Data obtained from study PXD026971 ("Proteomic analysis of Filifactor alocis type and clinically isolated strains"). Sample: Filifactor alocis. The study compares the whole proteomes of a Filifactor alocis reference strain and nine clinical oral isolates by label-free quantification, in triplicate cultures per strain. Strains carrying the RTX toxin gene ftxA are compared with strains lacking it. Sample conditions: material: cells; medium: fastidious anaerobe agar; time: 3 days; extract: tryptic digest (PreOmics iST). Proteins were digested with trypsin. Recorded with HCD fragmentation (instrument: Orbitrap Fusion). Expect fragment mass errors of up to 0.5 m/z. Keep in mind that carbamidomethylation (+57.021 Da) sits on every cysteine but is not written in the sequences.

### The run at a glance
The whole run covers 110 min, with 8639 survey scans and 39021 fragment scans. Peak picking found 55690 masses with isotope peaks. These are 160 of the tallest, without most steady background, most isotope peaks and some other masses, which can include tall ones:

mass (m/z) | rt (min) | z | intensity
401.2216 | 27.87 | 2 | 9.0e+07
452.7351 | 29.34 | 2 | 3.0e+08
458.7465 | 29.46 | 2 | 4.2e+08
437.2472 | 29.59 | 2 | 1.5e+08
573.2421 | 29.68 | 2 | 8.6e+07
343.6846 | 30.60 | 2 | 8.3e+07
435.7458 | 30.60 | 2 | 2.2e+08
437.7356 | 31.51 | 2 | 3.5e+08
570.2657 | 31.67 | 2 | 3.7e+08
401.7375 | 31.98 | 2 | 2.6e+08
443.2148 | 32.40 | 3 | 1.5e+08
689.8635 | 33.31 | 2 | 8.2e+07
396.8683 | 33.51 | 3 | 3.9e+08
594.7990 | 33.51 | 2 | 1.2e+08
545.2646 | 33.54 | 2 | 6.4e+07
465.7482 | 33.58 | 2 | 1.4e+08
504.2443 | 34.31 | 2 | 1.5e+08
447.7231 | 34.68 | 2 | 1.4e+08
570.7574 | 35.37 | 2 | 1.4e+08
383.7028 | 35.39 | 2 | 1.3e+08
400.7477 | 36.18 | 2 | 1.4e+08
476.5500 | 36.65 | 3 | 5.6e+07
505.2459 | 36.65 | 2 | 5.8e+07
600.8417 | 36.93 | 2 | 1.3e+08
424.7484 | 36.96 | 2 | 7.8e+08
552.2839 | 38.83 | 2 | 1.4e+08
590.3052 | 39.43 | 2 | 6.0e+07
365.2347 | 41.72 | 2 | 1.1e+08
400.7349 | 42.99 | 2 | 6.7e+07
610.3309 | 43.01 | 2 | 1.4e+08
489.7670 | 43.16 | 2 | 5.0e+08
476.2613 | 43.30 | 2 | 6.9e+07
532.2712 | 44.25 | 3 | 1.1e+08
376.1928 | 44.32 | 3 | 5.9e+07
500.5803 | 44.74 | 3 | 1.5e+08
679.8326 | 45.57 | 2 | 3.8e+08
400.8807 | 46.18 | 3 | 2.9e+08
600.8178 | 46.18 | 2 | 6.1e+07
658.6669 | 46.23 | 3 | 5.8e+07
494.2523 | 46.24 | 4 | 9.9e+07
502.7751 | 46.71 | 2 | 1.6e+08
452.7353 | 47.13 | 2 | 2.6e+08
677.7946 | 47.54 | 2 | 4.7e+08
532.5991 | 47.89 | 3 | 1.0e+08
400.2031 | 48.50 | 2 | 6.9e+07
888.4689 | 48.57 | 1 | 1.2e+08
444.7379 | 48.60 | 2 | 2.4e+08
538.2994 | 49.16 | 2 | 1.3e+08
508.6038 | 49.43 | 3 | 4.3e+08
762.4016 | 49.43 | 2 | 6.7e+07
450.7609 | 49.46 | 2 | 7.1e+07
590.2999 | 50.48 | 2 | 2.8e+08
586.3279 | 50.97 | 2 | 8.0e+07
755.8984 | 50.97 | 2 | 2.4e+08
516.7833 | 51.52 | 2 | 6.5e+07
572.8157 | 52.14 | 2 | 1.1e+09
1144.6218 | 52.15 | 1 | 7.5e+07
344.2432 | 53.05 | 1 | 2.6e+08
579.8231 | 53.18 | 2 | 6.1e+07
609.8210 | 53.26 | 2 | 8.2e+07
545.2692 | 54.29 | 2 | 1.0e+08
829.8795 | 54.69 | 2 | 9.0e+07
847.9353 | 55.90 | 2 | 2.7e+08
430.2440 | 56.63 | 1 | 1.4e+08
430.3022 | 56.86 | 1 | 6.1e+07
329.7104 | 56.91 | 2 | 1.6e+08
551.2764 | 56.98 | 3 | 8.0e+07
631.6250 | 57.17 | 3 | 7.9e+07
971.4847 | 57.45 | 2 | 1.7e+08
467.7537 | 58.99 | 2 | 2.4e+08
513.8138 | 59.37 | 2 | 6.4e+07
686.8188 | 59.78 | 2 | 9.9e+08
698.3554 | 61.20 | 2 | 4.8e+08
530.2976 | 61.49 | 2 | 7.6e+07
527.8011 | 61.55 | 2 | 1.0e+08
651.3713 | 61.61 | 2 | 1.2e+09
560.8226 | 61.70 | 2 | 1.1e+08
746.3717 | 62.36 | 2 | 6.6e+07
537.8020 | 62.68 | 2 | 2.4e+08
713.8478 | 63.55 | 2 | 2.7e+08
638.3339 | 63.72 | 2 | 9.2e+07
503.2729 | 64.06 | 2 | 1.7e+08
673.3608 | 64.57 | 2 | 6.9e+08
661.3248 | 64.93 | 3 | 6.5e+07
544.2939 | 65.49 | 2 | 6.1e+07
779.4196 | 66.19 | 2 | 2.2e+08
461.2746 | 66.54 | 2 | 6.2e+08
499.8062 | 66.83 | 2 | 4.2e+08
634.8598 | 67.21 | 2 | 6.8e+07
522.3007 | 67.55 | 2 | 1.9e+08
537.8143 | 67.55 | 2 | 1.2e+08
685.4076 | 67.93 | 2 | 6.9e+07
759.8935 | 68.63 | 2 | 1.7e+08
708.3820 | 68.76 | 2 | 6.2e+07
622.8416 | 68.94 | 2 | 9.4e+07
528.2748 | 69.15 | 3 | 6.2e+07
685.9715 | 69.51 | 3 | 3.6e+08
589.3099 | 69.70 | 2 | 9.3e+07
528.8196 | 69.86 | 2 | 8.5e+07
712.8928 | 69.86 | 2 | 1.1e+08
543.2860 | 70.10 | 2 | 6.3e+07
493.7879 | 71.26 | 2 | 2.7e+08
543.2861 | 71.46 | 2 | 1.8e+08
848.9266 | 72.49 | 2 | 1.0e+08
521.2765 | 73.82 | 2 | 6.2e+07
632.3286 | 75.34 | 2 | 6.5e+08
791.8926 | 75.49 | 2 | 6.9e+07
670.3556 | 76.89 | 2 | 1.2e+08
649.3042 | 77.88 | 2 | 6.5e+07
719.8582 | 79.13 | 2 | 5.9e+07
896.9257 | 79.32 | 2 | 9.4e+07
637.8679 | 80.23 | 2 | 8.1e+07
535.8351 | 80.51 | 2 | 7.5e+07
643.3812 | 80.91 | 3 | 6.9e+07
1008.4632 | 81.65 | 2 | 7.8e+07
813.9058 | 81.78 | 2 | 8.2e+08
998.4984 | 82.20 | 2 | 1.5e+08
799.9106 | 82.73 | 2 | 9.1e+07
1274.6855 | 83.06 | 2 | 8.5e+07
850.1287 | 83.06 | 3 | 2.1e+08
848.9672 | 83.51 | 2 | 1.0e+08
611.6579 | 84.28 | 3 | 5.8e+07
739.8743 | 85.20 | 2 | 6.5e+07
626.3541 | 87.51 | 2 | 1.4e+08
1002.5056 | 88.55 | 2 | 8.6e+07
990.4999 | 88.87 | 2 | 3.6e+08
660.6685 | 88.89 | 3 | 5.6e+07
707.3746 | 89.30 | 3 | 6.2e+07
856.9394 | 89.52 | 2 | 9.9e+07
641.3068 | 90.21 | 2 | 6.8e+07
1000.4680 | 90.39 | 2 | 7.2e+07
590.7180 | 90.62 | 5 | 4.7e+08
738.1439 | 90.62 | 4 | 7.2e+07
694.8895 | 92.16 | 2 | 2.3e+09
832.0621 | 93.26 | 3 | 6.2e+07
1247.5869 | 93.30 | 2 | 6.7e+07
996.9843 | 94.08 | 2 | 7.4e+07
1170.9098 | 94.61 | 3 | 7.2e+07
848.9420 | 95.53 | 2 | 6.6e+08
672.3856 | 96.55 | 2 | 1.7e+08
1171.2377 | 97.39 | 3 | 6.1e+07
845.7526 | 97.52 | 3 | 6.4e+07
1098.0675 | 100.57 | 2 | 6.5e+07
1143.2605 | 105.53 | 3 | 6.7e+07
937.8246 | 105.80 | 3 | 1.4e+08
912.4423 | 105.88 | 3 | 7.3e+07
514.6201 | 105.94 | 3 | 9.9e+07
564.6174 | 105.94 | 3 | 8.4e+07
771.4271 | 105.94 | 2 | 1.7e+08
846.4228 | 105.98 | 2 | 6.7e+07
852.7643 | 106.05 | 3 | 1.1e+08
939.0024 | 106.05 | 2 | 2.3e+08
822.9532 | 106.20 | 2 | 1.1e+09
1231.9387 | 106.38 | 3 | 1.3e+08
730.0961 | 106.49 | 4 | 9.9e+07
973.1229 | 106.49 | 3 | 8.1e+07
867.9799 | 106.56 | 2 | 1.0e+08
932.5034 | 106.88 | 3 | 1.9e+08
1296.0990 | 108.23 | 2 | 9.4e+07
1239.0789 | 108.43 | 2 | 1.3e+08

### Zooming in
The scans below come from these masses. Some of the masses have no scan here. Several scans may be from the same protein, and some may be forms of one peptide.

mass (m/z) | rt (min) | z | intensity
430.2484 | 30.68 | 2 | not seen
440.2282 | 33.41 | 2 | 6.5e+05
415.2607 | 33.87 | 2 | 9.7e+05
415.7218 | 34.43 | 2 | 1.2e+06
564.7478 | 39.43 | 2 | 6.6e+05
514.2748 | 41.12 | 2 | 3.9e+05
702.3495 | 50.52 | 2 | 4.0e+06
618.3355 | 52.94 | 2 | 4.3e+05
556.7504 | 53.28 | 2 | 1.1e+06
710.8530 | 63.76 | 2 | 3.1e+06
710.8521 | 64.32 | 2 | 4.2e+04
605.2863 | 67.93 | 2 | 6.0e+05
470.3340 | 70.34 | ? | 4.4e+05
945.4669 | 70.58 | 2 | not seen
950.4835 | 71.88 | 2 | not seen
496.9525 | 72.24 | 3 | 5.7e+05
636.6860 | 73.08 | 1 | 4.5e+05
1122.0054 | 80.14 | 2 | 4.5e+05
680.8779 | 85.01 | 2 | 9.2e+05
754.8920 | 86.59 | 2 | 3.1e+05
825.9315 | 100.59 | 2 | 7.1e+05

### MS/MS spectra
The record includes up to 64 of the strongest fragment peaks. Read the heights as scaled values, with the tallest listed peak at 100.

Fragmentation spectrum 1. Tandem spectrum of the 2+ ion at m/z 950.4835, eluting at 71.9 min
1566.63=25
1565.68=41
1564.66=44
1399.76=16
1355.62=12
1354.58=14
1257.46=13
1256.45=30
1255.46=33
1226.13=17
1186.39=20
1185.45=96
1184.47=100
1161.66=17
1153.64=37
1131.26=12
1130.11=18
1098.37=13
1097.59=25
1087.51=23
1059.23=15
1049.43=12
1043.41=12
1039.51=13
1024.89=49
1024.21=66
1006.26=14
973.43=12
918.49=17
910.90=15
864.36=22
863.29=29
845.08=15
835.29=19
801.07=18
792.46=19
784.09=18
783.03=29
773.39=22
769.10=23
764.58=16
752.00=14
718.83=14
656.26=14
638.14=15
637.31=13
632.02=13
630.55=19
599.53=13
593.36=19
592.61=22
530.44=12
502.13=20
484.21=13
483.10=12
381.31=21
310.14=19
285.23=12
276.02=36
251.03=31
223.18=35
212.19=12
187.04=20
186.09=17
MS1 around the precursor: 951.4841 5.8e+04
Putative peptide: unidentified

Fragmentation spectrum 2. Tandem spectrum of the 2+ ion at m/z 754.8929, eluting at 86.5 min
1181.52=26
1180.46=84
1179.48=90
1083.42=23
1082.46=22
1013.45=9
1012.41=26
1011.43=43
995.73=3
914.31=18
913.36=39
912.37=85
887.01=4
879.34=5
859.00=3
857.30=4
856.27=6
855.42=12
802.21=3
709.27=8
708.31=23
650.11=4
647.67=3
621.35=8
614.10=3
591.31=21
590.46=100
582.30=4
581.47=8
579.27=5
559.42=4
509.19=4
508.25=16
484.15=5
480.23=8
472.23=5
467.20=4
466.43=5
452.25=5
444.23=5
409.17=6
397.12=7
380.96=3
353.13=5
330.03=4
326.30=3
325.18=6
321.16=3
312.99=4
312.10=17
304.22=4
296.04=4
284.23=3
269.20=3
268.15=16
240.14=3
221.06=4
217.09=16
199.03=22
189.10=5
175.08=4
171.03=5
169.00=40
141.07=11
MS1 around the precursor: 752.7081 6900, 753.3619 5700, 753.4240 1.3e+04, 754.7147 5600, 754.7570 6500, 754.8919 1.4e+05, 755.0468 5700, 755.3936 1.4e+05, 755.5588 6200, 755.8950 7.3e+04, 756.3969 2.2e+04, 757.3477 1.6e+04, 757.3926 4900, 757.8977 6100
Putative peptide: ESIPAVGFSIGFER
Posterior probability: 99%
Source protein: Histidine--tRNA ligase (hisS, D6GQL0)
Fragment matches:
y1: 175.08
a2: 189.10
b2-H2O: 199.03
b2: 217.09
y2: 304.22
b3-H2O: 312.10
b3: 330.03
b4-H2O: 409.17
b5-H2O: 480.23
y4: 508.25
y4 13C: 509.19
b6-H2O: 579.27
y11++: 590.46
y5: 621.35
y6: 708.31
y6 13C: 709.27
y7: 855.42
y7 13C: 856.27
y8: 912.37
y8 13C: 913.36
y9: 1011.43
y9 13C: 1012.41
y10: 1082.46
y11: 1179.48
y11 13C: 1180.46

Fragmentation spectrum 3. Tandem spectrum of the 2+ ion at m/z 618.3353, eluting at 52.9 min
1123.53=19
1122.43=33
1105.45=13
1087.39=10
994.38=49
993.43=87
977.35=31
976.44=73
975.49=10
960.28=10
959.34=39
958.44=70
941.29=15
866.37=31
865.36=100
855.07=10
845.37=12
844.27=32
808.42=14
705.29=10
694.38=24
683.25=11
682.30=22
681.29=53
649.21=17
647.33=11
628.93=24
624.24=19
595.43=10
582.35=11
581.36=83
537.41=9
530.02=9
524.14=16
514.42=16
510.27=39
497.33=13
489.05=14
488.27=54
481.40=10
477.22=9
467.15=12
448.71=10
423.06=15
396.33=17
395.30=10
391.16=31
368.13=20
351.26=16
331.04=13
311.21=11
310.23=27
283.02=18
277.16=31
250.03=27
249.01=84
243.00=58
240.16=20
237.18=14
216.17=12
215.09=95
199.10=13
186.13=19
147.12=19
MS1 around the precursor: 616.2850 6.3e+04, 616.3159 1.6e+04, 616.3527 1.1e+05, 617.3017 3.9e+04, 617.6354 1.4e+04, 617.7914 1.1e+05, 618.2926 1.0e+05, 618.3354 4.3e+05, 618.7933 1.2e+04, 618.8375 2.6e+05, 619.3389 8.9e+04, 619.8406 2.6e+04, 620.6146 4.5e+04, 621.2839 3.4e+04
Putative peptide: IEQGNIASIYK
Posterior probability: 99%
Source protein: Histidine--tRNA ligase (hisS, D6GQL0)
Fragment matches:
y1: 147.12
a2: 215.09
b2: 243.00
y2: 310.23
y3: 423.06
y9++: 497.33
y4: 510.27
b5-H2O: 524.14
y5: 581.36
y5 13C: 582.35
y6: 694.38
y7: 808.42
y8: 865.36
y8 13C: 866.37
y9-H2O: 975.49
y9: 993.43
y9 13C: 994.38
y10-NH3: 1105.45
y10: 1122.43
y10 13C: 1123.53

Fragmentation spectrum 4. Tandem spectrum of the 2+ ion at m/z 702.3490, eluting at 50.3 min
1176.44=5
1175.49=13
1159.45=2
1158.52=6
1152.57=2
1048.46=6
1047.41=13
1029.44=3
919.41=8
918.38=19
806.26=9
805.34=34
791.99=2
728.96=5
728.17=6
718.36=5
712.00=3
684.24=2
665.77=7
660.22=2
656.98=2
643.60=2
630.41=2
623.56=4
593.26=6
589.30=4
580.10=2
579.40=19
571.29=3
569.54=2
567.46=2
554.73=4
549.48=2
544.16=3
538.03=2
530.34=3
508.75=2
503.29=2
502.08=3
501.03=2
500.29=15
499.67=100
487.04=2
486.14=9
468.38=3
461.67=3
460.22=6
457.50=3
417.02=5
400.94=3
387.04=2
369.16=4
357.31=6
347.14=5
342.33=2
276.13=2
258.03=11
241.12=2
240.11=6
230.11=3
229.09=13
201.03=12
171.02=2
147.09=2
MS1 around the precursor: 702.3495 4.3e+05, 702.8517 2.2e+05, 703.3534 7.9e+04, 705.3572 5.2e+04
Putative peptide: VEQEISEELAEK
Posterior probability: 99%
Source protein: Uncharacterized protein (HMPREF0389_01300, D6GT62)
Fragment matches:
y1: 147.09
a2: 201.03
b2: 229.09
y2-H2O: 258.03
y2: 276.13
y3: 347.14
y4: 460.22
b4: 486.14
b4 13C: 487.04
y10-H2O++: 579.40
y5: 589.30
y6: 718.36
y7: 805.34
y7 13C: 806.26
y8: 918.38
y8 13C: 919.41
y9: 1047.41
y9 13C: 1048.46
y10-NH3: 1158.52
y10-NH3 13C: 1159.45
y10: 1175.49
y10 13C: 1176.44

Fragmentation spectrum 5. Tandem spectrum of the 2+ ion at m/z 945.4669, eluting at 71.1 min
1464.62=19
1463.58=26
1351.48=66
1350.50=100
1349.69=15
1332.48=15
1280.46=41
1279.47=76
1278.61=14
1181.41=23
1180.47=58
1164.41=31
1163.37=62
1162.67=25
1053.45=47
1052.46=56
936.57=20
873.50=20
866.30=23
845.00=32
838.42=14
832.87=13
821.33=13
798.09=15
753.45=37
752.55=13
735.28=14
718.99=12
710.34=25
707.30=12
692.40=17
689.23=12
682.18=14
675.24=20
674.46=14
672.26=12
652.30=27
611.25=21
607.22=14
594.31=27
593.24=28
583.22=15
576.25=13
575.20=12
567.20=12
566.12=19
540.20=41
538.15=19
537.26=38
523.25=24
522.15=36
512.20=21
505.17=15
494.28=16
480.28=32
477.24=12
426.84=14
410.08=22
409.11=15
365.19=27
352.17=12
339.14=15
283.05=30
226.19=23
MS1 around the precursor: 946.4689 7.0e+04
Putative peptide: not identified

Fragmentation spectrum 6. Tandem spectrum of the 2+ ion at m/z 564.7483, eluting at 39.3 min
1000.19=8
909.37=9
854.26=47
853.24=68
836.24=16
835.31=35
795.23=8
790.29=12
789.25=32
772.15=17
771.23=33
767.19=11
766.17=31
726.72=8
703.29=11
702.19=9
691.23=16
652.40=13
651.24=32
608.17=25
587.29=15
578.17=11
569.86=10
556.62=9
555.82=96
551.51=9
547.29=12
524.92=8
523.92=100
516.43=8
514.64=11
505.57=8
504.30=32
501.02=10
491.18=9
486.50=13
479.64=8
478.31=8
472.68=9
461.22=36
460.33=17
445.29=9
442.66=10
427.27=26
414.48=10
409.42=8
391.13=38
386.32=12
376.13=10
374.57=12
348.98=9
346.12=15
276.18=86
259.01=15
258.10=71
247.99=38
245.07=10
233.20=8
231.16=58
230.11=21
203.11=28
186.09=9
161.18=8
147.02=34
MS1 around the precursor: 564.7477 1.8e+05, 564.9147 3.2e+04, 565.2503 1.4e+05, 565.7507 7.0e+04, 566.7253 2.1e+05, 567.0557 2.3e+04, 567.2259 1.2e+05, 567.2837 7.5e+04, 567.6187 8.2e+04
Putative peptide: QFSDM[+15.9949]IDEK
Posterior probability: 99%
Source protein: Uncharacterized protein (HMPREF0389_01300, D6GT62)
Fragment matches:
y1: 147.02
a2: 247.99
b2-H2O: 258.10
y2 or b2: 276.18
b3-NH3: 346.12
y3: 391.13
y7++: 427.27
b4: 478.31
y4: 504.30
p-H2O++: 555.82
b5-NH3: 608.17
y5: 651.24
y5 13C: 652.40
y6: 766.17
y6 13C: 767.19
y7 or b7: 853.24
y8: 1000.19

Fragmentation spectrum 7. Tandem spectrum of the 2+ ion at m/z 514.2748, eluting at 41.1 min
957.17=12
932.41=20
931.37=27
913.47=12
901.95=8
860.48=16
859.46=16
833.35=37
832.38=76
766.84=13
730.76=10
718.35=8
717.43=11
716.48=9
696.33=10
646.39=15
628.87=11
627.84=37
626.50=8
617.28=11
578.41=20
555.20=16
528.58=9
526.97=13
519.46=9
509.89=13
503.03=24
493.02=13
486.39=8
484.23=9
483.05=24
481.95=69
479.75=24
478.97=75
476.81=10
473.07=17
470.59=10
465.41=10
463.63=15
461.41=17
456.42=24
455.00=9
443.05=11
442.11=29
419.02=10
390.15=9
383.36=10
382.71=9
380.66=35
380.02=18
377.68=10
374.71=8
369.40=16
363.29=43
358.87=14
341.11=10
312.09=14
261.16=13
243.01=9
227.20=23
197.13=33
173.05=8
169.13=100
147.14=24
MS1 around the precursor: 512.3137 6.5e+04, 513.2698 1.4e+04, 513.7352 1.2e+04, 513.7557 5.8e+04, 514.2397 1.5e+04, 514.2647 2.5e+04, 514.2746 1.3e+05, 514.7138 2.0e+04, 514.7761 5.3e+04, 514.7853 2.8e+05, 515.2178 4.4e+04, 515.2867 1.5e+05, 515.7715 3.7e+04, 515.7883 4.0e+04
Putative peptide: APELNIENK
Posterior probability: 99%
Source protein: VCBS repeat-containing protein (HMPREF0389_00382, D6GS26)
Fragment matches:
y1: 147.14
b2: 169.13
y2: 261.16
y3: 390.15
y8++: 478.97
y4-NH3: 486.39
y5: 617.28
y7: 859.46

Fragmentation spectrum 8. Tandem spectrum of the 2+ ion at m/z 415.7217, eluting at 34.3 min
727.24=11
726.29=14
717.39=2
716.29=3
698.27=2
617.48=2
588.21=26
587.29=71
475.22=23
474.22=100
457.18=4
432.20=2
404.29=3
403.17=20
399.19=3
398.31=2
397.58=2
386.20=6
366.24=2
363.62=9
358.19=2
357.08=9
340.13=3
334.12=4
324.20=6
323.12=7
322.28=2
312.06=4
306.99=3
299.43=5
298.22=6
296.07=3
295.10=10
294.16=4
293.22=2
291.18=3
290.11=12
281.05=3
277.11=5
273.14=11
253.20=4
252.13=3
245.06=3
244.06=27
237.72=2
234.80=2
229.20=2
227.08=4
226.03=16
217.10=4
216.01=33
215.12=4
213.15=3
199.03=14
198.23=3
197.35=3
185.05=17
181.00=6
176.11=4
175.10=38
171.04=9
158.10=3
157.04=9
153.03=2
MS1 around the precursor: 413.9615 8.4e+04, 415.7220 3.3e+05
Putative peptide: NEIALDR
Posterior probability: 99%
Source protein: Uncharacterized protein (HMPREF0389_01300, D6GT62)
Fragment matches:
y1-H2O: 157.04
y1: 175.10
a2: 216.01
b2-H2O: 226.03
b2: 244.06
y2-NH3: 273.14
y2: 290.11
b3-NH3: 340.13
b3: 357.08
b3 13C: 358.19
y3-NH3: 386.20
y3: 403.17
y3 13C: 404.29
y4-NH3: 457.18
y4: 474.22
y4 13C: 475.22
y5: 587.29
y5 13C: 588.21
y6-H2O: 698.27
y6: 716.29

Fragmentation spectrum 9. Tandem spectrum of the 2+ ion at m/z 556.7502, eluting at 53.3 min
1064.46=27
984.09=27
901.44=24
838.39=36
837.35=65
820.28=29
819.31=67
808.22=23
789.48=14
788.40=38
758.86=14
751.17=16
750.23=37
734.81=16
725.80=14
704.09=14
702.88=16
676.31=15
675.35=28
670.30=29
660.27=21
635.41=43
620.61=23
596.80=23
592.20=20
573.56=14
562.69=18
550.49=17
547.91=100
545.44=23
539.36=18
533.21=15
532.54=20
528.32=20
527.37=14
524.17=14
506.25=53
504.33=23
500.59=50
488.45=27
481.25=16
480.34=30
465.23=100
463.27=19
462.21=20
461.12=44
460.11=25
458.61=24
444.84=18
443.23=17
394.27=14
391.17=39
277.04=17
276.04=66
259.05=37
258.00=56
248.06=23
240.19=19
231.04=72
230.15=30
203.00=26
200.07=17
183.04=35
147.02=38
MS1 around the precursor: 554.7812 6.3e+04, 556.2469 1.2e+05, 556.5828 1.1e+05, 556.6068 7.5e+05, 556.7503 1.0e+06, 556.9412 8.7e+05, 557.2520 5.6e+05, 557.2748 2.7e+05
Compared with scan 6, the neutral mass is about 16.00 Da lighter. The peaks in common include scan 6's y1, y3 and y4. Moved by the same mass: scan 6's y5 to 635.41, y6 to 750.23.
Putative peptide: QFSDMIDEK
Posterior probability: 99%
Source protein: Uncharacterized protein (HMPREF0389_01300, D6GT62)
Fragment matches:
y1: 147.02
a2: 248.06
b2-H2O: 258.00
y2 or b2: 276.04
y3: 391.17
b4-H2O: 460.11
y4: 504.33
p-H2O++: 547.91
b5-NH3: 592.20
y5: 635.41
y6: 750.23
y6 13C: 751.17
y7: 837.35
y7 13C: 838.39

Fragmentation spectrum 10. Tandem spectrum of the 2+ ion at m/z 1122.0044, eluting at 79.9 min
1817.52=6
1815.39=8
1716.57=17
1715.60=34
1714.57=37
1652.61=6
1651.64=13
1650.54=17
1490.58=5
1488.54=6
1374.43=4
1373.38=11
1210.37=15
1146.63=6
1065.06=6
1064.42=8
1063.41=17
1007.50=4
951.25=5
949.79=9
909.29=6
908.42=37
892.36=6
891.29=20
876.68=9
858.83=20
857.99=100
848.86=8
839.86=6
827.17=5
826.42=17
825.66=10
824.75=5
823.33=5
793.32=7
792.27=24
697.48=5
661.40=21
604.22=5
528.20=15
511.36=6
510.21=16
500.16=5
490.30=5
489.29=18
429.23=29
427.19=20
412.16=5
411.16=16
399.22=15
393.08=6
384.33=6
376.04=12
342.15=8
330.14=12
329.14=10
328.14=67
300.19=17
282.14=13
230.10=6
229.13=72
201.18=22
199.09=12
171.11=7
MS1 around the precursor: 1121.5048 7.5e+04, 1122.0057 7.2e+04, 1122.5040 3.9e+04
Putative peptide: unassigned

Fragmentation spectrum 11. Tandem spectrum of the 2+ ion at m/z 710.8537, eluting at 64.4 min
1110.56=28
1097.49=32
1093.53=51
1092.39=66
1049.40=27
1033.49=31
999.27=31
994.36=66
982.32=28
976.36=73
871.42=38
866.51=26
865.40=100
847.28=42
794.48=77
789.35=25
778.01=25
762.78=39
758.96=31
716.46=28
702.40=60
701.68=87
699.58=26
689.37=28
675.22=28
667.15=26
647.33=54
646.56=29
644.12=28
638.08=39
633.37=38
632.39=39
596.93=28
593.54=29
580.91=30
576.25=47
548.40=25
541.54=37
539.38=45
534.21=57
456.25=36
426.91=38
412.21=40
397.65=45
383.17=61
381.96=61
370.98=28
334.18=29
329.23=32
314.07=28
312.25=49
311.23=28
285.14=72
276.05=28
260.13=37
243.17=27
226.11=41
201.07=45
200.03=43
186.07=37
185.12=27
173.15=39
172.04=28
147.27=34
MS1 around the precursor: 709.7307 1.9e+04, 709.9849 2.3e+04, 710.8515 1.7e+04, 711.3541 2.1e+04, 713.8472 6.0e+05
Putative peptide: QAEVQAFLEEEK
Posterior probability: 99%
Source protein: Uncharacterized protein (HMPREF0389_01300, D6GT62)
Fragment matches:
a2: 172.04
b2: 200.03
y2: 276.05
b3-H2O: 311.23
b3: 329.23
y6++: 397.65
y4: 534.21
y5: 647.33
p-H2O++: 701.68
y6: 794.48
y7: 865.40
y7 13C: 866.51
y9: 1092.39
y9 13C: 1093.53

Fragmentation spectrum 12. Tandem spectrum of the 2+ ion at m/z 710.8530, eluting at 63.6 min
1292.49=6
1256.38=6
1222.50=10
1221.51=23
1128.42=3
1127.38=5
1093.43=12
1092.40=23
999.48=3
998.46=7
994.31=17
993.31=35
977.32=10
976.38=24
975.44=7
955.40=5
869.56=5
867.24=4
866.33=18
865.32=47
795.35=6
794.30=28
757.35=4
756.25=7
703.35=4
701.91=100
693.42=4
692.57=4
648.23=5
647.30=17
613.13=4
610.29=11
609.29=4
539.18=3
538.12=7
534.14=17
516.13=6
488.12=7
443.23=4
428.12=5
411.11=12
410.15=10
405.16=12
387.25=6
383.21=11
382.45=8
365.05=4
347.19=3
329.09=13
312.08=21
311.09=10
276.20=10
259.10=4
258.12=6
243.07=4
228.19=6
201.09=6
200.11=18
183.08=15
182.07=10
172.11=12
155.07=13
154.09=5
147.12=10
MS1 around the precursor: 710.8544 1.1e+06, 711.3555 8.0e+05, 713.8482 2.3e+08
The same precursor as scan 11. The peaks in common include scan 11's b2, b3, y2, y4, y5, y6, y7 and y9.
Putative peptide: QAEVQAFLEEEK
Posterior probability: 99%
Source protein: Uncharacterized protein (HMPREF0389_01300, D6GT62)
Fragment matches:
y1: 147.12
a2: 172.11
b2-H2O: 182.07
b2-NH3: 183.08
b2: 200.11
y2-H2O: 258.12
y2: 276.20
b3-H2O: 311.09
b3-NH3: 312.08
b3: 329.09
y3: 405.16
b4-H2O: 410.15
b4-NH3: 411.11
b4: 428.12
y8-H2O++: 488.12
y4-H2O: 516.13
y4: 534.14
b5-H2O: 538.12
b6-H2O: 609.29
b6-NH3: 610.29
y5: 647.30
y5 13C: 648.23
p-H2O++: 701.91
b7-H2O: 756.25
y6: 794.30
y6 13C: 795.35
y7: 865.32
y7 13C: 866.33
y8-H2O: 975.44
y8-NH3: 976.38
y8-NH3 13C: 977.32
y8: 993.31
y8 13C: 994.31
b9-H2O: 998.46
y9: 1092.40
y9 13C: 1093.43
b10-H2O: 1127.38
y10: 1221.51
y10 13C: 1222.50
y11: 1292.49

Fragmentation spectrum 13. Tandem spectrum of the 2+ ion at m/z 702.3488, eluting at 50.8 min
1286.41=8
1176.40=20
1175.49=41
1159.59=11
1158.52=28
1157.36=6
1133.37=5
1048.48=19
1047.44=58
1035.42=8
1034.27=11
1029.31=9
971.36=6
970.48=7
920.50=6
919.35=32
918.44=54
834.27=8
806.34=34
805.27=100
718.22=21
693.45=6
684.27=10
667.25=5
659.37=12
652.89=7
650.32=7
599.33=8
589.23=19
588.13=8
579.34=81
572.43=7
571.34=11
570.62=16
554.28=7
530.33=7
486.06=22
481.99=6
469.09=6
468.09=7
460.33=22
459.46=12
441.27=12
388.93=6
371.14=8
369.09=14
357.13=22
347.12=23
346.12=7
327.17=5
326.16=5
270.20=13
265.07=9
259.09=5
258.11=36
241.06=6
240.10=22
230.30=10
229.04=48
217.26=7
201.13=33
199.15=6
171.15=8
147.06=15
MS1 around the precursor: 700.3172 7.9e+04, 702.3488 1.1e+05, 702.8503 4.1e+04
The same precursor as scan 4 and at about the same time. Shared peaks include scan 4's y3, y4, y5, y6, y7, y8, y9 and y10.
Putative peptide: VEQEISEELAEK
Posterior probability: 99%
Source protein: Uncharacterized protein (HMPREF0389_01300, D6GT62)
Fragment matches:
y1: 147.06
a2: 201.13
b2: 229.04
y2-H2O: 258.11
y3: 347.12
b3: 357.13
y4: 460.33
b4-H2O: 468.09
b4: 486.06
a5 or y5-H2O: 571.34
y10-H2O++: 579.34
y10++: 588.13
y5: 589.23
b5: 599.33
y11++: 652.89
p-H2O++: 693.45
y6: 718.22
y7: 805.27
y7 13C: 806.34
y8: 918.44
y8 13C: 919.35
y9: 1047.44
y9 13C: 1048.48
y10-NH3: 1158.52
y10-NH3 13C: 1159.59
y10: 1175.49
y10 13C: 1176.40

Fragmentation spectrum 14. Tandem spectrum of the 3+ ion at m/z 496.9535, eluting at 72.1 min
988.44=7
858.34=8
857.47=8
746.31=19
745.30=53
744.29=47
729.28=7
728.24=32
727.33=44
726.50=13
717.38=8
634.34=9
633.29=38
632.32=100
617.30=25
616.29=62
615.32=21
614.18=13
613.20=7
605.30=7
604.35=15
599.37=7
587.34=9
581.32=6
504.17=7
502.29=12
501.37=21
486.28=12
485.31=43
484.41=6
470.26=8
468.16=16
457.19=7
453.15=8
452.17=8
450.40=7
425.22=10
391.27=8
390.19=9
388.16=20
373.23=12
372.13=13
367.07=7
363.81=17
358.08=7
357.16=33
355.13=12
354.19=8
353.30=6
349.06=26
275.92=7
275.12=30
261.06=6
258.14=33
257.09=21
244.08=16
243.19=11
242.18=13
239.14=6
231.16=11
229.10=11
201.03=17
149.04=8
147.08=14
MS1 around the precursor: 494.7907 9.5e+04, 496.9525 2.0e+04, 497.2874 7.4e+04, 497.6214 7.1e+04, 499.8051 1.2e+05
Putative peptide: KNELFIQDLIQK
Posterior probability: 99%
Source protein: Uncharacterized protein (HMPREF0389_01300, D6GT62)
Fragment matches:
y1: 147.08
y2-H2O: 257.09
y2-NH3: 258.14
y2: 275.12
b3-H2O: 354.19
b3-NH3: 355.13
y6-H2O++: 363.81
b3: 372.13
y3: 388.16
a4: 457.19
b4-NH3: 468.16
b4: 485.31
b4 13C: 486.28
y4: 501.37
b5-H2O: 614.18
y5: 616.29
y5 13C: 617.30
b5: 632.32
b5 13C: 633.29
b6-H2O or y6-NH3: 727.33
y6: 744.29
b6: 745.30
b6 13C: 746.31
y7: 857.47
b8: 988.44

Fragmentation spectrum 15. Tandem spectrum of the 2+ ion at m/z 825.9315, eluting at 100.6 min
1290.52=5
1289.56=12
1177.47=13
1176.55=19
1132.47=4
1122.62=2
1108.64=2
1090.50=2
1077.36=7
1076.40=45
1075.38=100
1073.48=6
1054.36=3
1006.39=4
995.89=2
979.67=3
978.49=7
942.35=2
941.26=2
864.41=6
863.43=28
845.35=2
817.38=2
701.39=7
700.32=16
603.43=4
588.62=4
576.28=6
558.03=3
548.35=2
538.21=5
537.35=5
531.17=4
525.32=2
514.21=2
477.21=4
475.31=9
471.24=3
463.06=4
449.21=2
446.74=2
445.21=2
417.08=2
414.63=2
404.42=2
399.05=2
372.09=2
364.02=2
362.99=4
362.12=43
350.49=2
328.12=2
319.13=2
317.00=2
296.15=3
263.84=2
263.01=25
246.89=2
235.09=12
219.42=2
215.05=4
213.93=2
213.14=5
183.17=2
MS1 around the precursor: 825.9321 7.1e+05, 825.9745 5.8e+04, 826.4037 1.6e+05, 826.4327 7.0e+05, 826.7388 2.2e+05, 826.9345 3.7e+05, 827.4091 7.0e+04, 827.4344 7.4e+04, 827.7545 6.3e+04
Putative peptide: DFVLTPDYPPFIAR
Posterior probability: 99%
Source protein: Uncharacterized protein (HMPREF0389_01300, D6GT62)
Fragment matches:
a2: 235.09
b2: 263.01
b3: 362.12
b3 13C: 362.99
b4: 475.31
y9++: 538.21
a5: 548.35
b5: 576.28
y5: 603.43
y6: 700.32
y6 13C: 701.39
y7: 863.43
y7 13C: 864.41
y8: 978.49
y8 13C: 979.67
y9: 1075.38
y9 13C: 1076.40
y10: 1176.55
y10 13C: 1177.47
y11: 1289.56
y11 13C: 1290.52

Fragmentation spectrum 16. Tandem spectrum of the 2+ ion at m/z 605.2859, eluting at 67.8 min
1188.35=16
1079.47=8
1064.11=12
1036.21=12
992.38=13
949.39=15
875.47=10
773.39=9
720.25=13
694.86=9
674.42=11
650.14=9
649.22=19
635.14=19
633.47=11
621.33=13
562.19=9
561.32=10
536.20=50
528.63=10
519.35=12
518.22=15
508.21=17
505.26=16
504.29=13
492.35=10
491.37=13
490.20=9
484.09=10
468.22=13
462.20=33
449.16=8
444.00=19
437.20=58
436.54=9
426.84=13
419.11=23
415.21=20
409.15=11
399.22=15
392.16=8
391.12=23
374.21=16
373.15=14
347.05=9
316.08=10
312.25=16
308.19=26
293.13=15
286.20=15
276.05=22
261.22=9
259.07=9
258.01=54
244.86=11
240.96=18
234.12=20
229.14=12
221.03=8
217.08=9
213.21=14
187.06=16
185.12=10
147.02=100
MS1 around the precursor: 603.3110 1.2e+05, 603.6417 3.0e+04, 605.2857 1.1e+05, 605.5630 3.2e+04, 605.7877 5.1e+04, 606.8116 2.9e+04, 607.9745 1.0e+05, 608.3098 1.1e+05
Putative peptide: SGYEVIVADEQ
Posterior probability: 99%
Source protein: Histidine--tRNA ligase (hisS, D6GQL0)
Fragment matches:
y1: 147.02
y2-H2O: 258.01
y2: 276.05
b3: 308.19
y3-H2O: 373.15
y3: 391.12
y3 13C: 392.16
a4: 409.15
b4-H2O: 419.11
b4: 437.20
y4: 462.20
a5: 508.21
b5-H2O: 518.22
b5: 536.20
y5: 561.32
a6: 621.33
b6: 649.22
b6 13C: 650.14
y6: 674.42
y7: 773.39

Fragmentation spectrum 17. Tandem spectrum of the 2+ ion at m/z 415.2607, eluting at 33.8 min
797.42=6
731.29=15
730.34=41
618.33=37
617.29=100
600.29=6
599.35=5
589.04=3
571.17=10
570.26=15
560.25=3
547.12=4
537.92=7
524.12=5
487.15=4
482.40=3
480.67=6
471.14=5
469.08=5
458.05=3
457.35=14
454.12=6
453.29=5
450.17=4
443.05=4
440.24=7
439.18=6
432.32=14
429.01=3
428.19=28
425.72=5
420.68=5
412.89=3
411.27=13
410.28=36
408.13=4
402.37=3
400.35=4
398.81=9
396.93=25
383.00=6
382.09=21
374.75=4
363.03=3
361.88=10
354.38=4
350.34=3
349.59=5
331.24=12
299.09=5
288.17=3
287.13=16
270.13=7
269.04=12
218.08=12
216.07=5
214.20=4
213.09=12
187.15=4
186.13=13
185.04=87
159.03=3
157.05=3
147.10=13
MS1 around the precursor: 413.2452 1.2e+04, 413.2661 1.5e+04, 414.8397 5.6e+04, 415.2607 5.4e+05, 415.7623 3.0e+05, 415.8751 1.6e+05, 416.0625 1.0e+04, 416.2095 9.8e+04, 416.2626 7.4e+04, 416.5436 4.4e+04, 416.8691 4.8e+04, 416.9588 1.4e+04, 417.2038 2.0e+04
Putative peptide: VLGQTLAK
Posterior probability: 99%
Source protein: Uncharacterized protein (HMPREF0389_01300, D6GT62)
Fragment matches:
y1: 147.10
a2: 185.04
b2: 213.09
y2: 218.08
b3: 270.13
y3: 331.24
y4: 432.32
y5: 560.25
y6-H2O: 599.35
y6-NH3: 600.29
y6: 617.29
y6 13C: 618.33
y7: 730.34
y7 13C: 731.29

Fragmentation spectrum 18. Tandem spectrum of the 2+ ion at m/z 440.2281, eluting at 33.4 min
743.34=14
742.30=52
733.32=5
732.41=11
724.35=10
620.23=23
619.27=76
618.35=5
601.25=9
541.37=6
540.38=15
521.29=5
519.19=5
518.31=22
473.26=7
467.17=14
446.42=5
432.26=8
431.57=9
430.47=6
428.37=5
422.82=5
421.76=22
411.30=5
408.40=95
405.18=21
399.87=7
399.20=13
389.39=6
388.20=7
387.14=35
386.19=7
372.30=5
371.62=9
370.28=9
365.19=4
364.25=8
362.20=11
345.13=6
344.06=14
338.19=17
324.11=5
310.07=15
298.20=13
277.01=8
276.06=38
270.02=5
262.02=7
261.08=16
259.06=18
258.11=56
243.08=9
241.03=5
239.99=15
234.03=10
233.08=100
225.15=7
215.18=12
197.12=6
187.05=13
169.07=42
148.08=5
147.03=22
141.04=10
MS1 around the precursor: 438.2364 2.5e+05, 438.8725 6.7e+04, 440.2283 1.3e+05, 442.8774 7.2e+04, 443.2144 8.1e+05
Putative peptide: M[+15.9949]ITLEEK
Posterior probability: 99%
Source protein: Uncharacterized protein (HMPREF0389_01300, D6GT62)
Fragment matches:
y1: 147.03
a2: 233.08
b2-H2O: 243.08
y2-H2O: 258.11
b2: 261.08
y2: 276.06
b3-H2O: 344.06
b3: 362.20
y3-H2O: 387.14
y3: 405.18
y4: 518.31
y4 13C: 519.19
y5-H2O: 601.25
y5: 619.27
y5 13C: 620.23
y6: 732.41
b6: 733.32

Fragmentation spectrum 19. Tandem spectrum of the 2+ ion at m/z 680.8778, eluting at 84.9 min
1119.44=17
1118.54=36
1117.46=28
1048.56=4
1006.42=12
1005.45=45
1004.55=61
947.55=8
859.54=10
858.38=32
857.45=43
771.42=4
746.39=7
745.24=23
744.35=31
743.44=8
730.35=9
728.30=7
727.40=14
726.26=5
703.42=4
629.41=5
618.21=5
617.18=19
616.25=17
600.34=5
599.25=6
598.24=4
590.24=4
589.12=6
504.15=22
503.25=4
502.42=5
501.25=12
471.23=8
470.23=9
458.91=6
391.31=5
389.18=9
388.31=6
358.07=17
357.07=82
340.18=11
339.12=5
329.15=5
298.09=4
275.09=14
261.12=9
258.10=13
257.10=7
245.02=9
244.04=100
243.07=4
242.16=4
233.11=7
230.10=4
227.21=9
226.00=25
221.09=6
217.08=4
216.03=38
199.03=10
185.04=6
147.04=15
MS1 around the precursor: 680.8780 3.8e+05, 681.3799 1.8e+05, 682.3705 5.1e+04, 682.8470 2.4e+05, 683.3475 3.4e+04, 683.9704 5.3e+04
Against scan 14, this peptide measures about 128.10 Da lighter. Shared peaks include that scan's y1, y2, y3, y4, y5, y6 and y7. Shifted by that mass: scan 14's b3 to 244.04 (b2 here), b4 to 357.07 (b3 here), b5 to 504.15 (b4 here), b6 to 617.18 (b5 here).
Putative peptide: NELFIQDLIQK
Posterior probability: 99%
Source protein: Uncharacterized protein (HMPREF0389_01300, D6GT62)
Fragment matches:
y1: 147.04
a2: 216.03
b2-H2O: 226.00
b2: 244.04
y2-H2O: 257.10
y2-NH3: 258.10
y2: 275.09
a3: 329.15
b3-H2O: 339.12
b3-NH3: 340.18
b3: 357.07
b3 13C: 358.07
y3: 388.31
y4: 501.25
y4 13C: 502.42
b4: 504.15
y5-H2O: 598.24
y5: 616.25
b5: 617.18
b5 13C: 618.21
y6-H2O: 726.26
y6-NH3 or b6-H2O: 727.40
y6: 744.35
y7: 857.45
y8: 1004.55
y8 13C: 1005.45
y9: 1117.46

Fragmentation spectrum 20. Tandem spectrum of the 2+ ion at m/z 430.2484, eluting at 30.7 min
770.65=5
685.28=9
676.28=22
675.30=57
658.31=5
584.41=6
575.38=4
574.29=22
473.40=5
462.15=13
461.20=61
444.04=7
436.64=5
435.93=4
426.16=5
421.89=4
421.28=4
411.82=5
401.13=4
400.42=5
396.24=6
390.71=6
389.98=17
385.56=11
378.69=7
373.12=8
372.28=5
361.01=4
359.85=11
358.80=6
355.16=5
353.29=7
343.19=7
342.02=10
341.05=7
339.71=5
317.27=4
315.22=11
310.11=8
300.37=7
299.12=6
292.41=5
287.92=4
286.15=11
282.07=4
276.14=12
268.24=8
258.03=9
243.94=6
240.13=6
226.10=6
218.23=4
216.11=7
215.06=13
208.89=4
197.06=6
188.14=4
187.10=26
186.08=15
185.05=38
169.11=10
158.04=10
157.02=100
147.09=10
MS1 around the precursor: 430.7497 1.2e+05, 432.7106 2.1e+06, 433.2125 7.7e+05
Putative peptide: ALTIANEK
Posterior probability: 99%
Source protein: Histidine--tRNA ligase (hisS, D6GQL0)
Fragment matches:
y1: 147.09
a2: 157.02
b2: 185.05
y2-H2O or a3: 258.03
y2: 276.14
b3: 286.15
y3-NH3: 373.12
y4: 461.20
y4 13C: 462.15
y5: 574.29
y5 13C: 575.38
b6: 584.41
y6-NH3: 658.31
y6: 675.30
y6 13C: 676.28

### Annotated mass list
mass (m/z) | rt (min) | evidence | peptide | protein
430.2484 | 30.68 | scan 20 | ALTIANEK | hisS
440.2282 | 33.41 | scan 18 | M[+15.9949]ITLEEK | Uncharacterized protein (D6GT62)
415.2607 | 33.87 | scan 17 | VLGQTLAK | Uncharacterized protein (D6GT62)
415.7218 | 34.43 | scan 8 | NEIALDR | Uncharacterized protein (D6GT62)
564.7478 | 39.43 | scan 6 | QFSDM[+15.9949]IDEK | Uncharacterized protein (D6GT62)
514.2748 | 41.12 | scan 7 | APELNIENK | VCBS repeat-containing protein (D6GS26)
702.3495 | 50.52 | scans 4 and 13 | VEQEISEELAEK | Uncharacterized protein (D6GT62)
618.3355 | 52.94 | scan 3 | IEQGNIASIYK | hisS
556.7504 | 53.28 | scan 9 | QFSDMIDEK | Uncharacterized protein (D6GT62)
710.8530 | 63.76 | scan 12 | QAEVQAFLEEEK | Uncharacterized protein (D6GT62)
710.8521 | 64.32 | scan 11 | QAEVQAFLEEEK | Uncharacterized protein (D6GT62)
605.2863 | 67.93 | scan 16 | SGYEVIVADEQ | hisS
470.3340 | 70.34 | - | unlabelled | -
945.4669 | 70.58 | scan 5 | unlabelled | -
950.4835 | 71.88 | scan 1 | unlabelled | -
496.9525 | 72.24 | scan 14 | KNELFIQDLIQK | Uncharacterized protein (D6GT62)
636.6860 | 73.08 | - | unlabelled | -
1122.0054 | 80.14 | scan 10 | unlabelled | -
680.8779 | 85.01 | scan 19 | NELFIQDLIQK | Uncharacterized protein (D6GT62)
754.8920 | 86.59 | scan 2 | ESIPAVGFSIGFER | hisS
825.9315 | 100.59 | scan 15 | DFVLTPDYPPFIAR | Uncharacterized protein (D6GT62)

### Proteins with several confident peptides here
- Scans 2, 3, 16 and 20: 4 peptides of Histidine--tRNA ligase (hisS, D6GQL0). These scans cover residues 307-320, 352-370 and 386-396 of its 396 residues.
- Scans 4, 6, 8, 9, 11, 12, 13, 14, 15, 17, 18 and 19: 9 peptides of Uncharacterized protein (HMPREF0389_01300, D6GT62). These scans cover residues 1-7, 10-42, 82-93 and 100-128 of its 213 residues.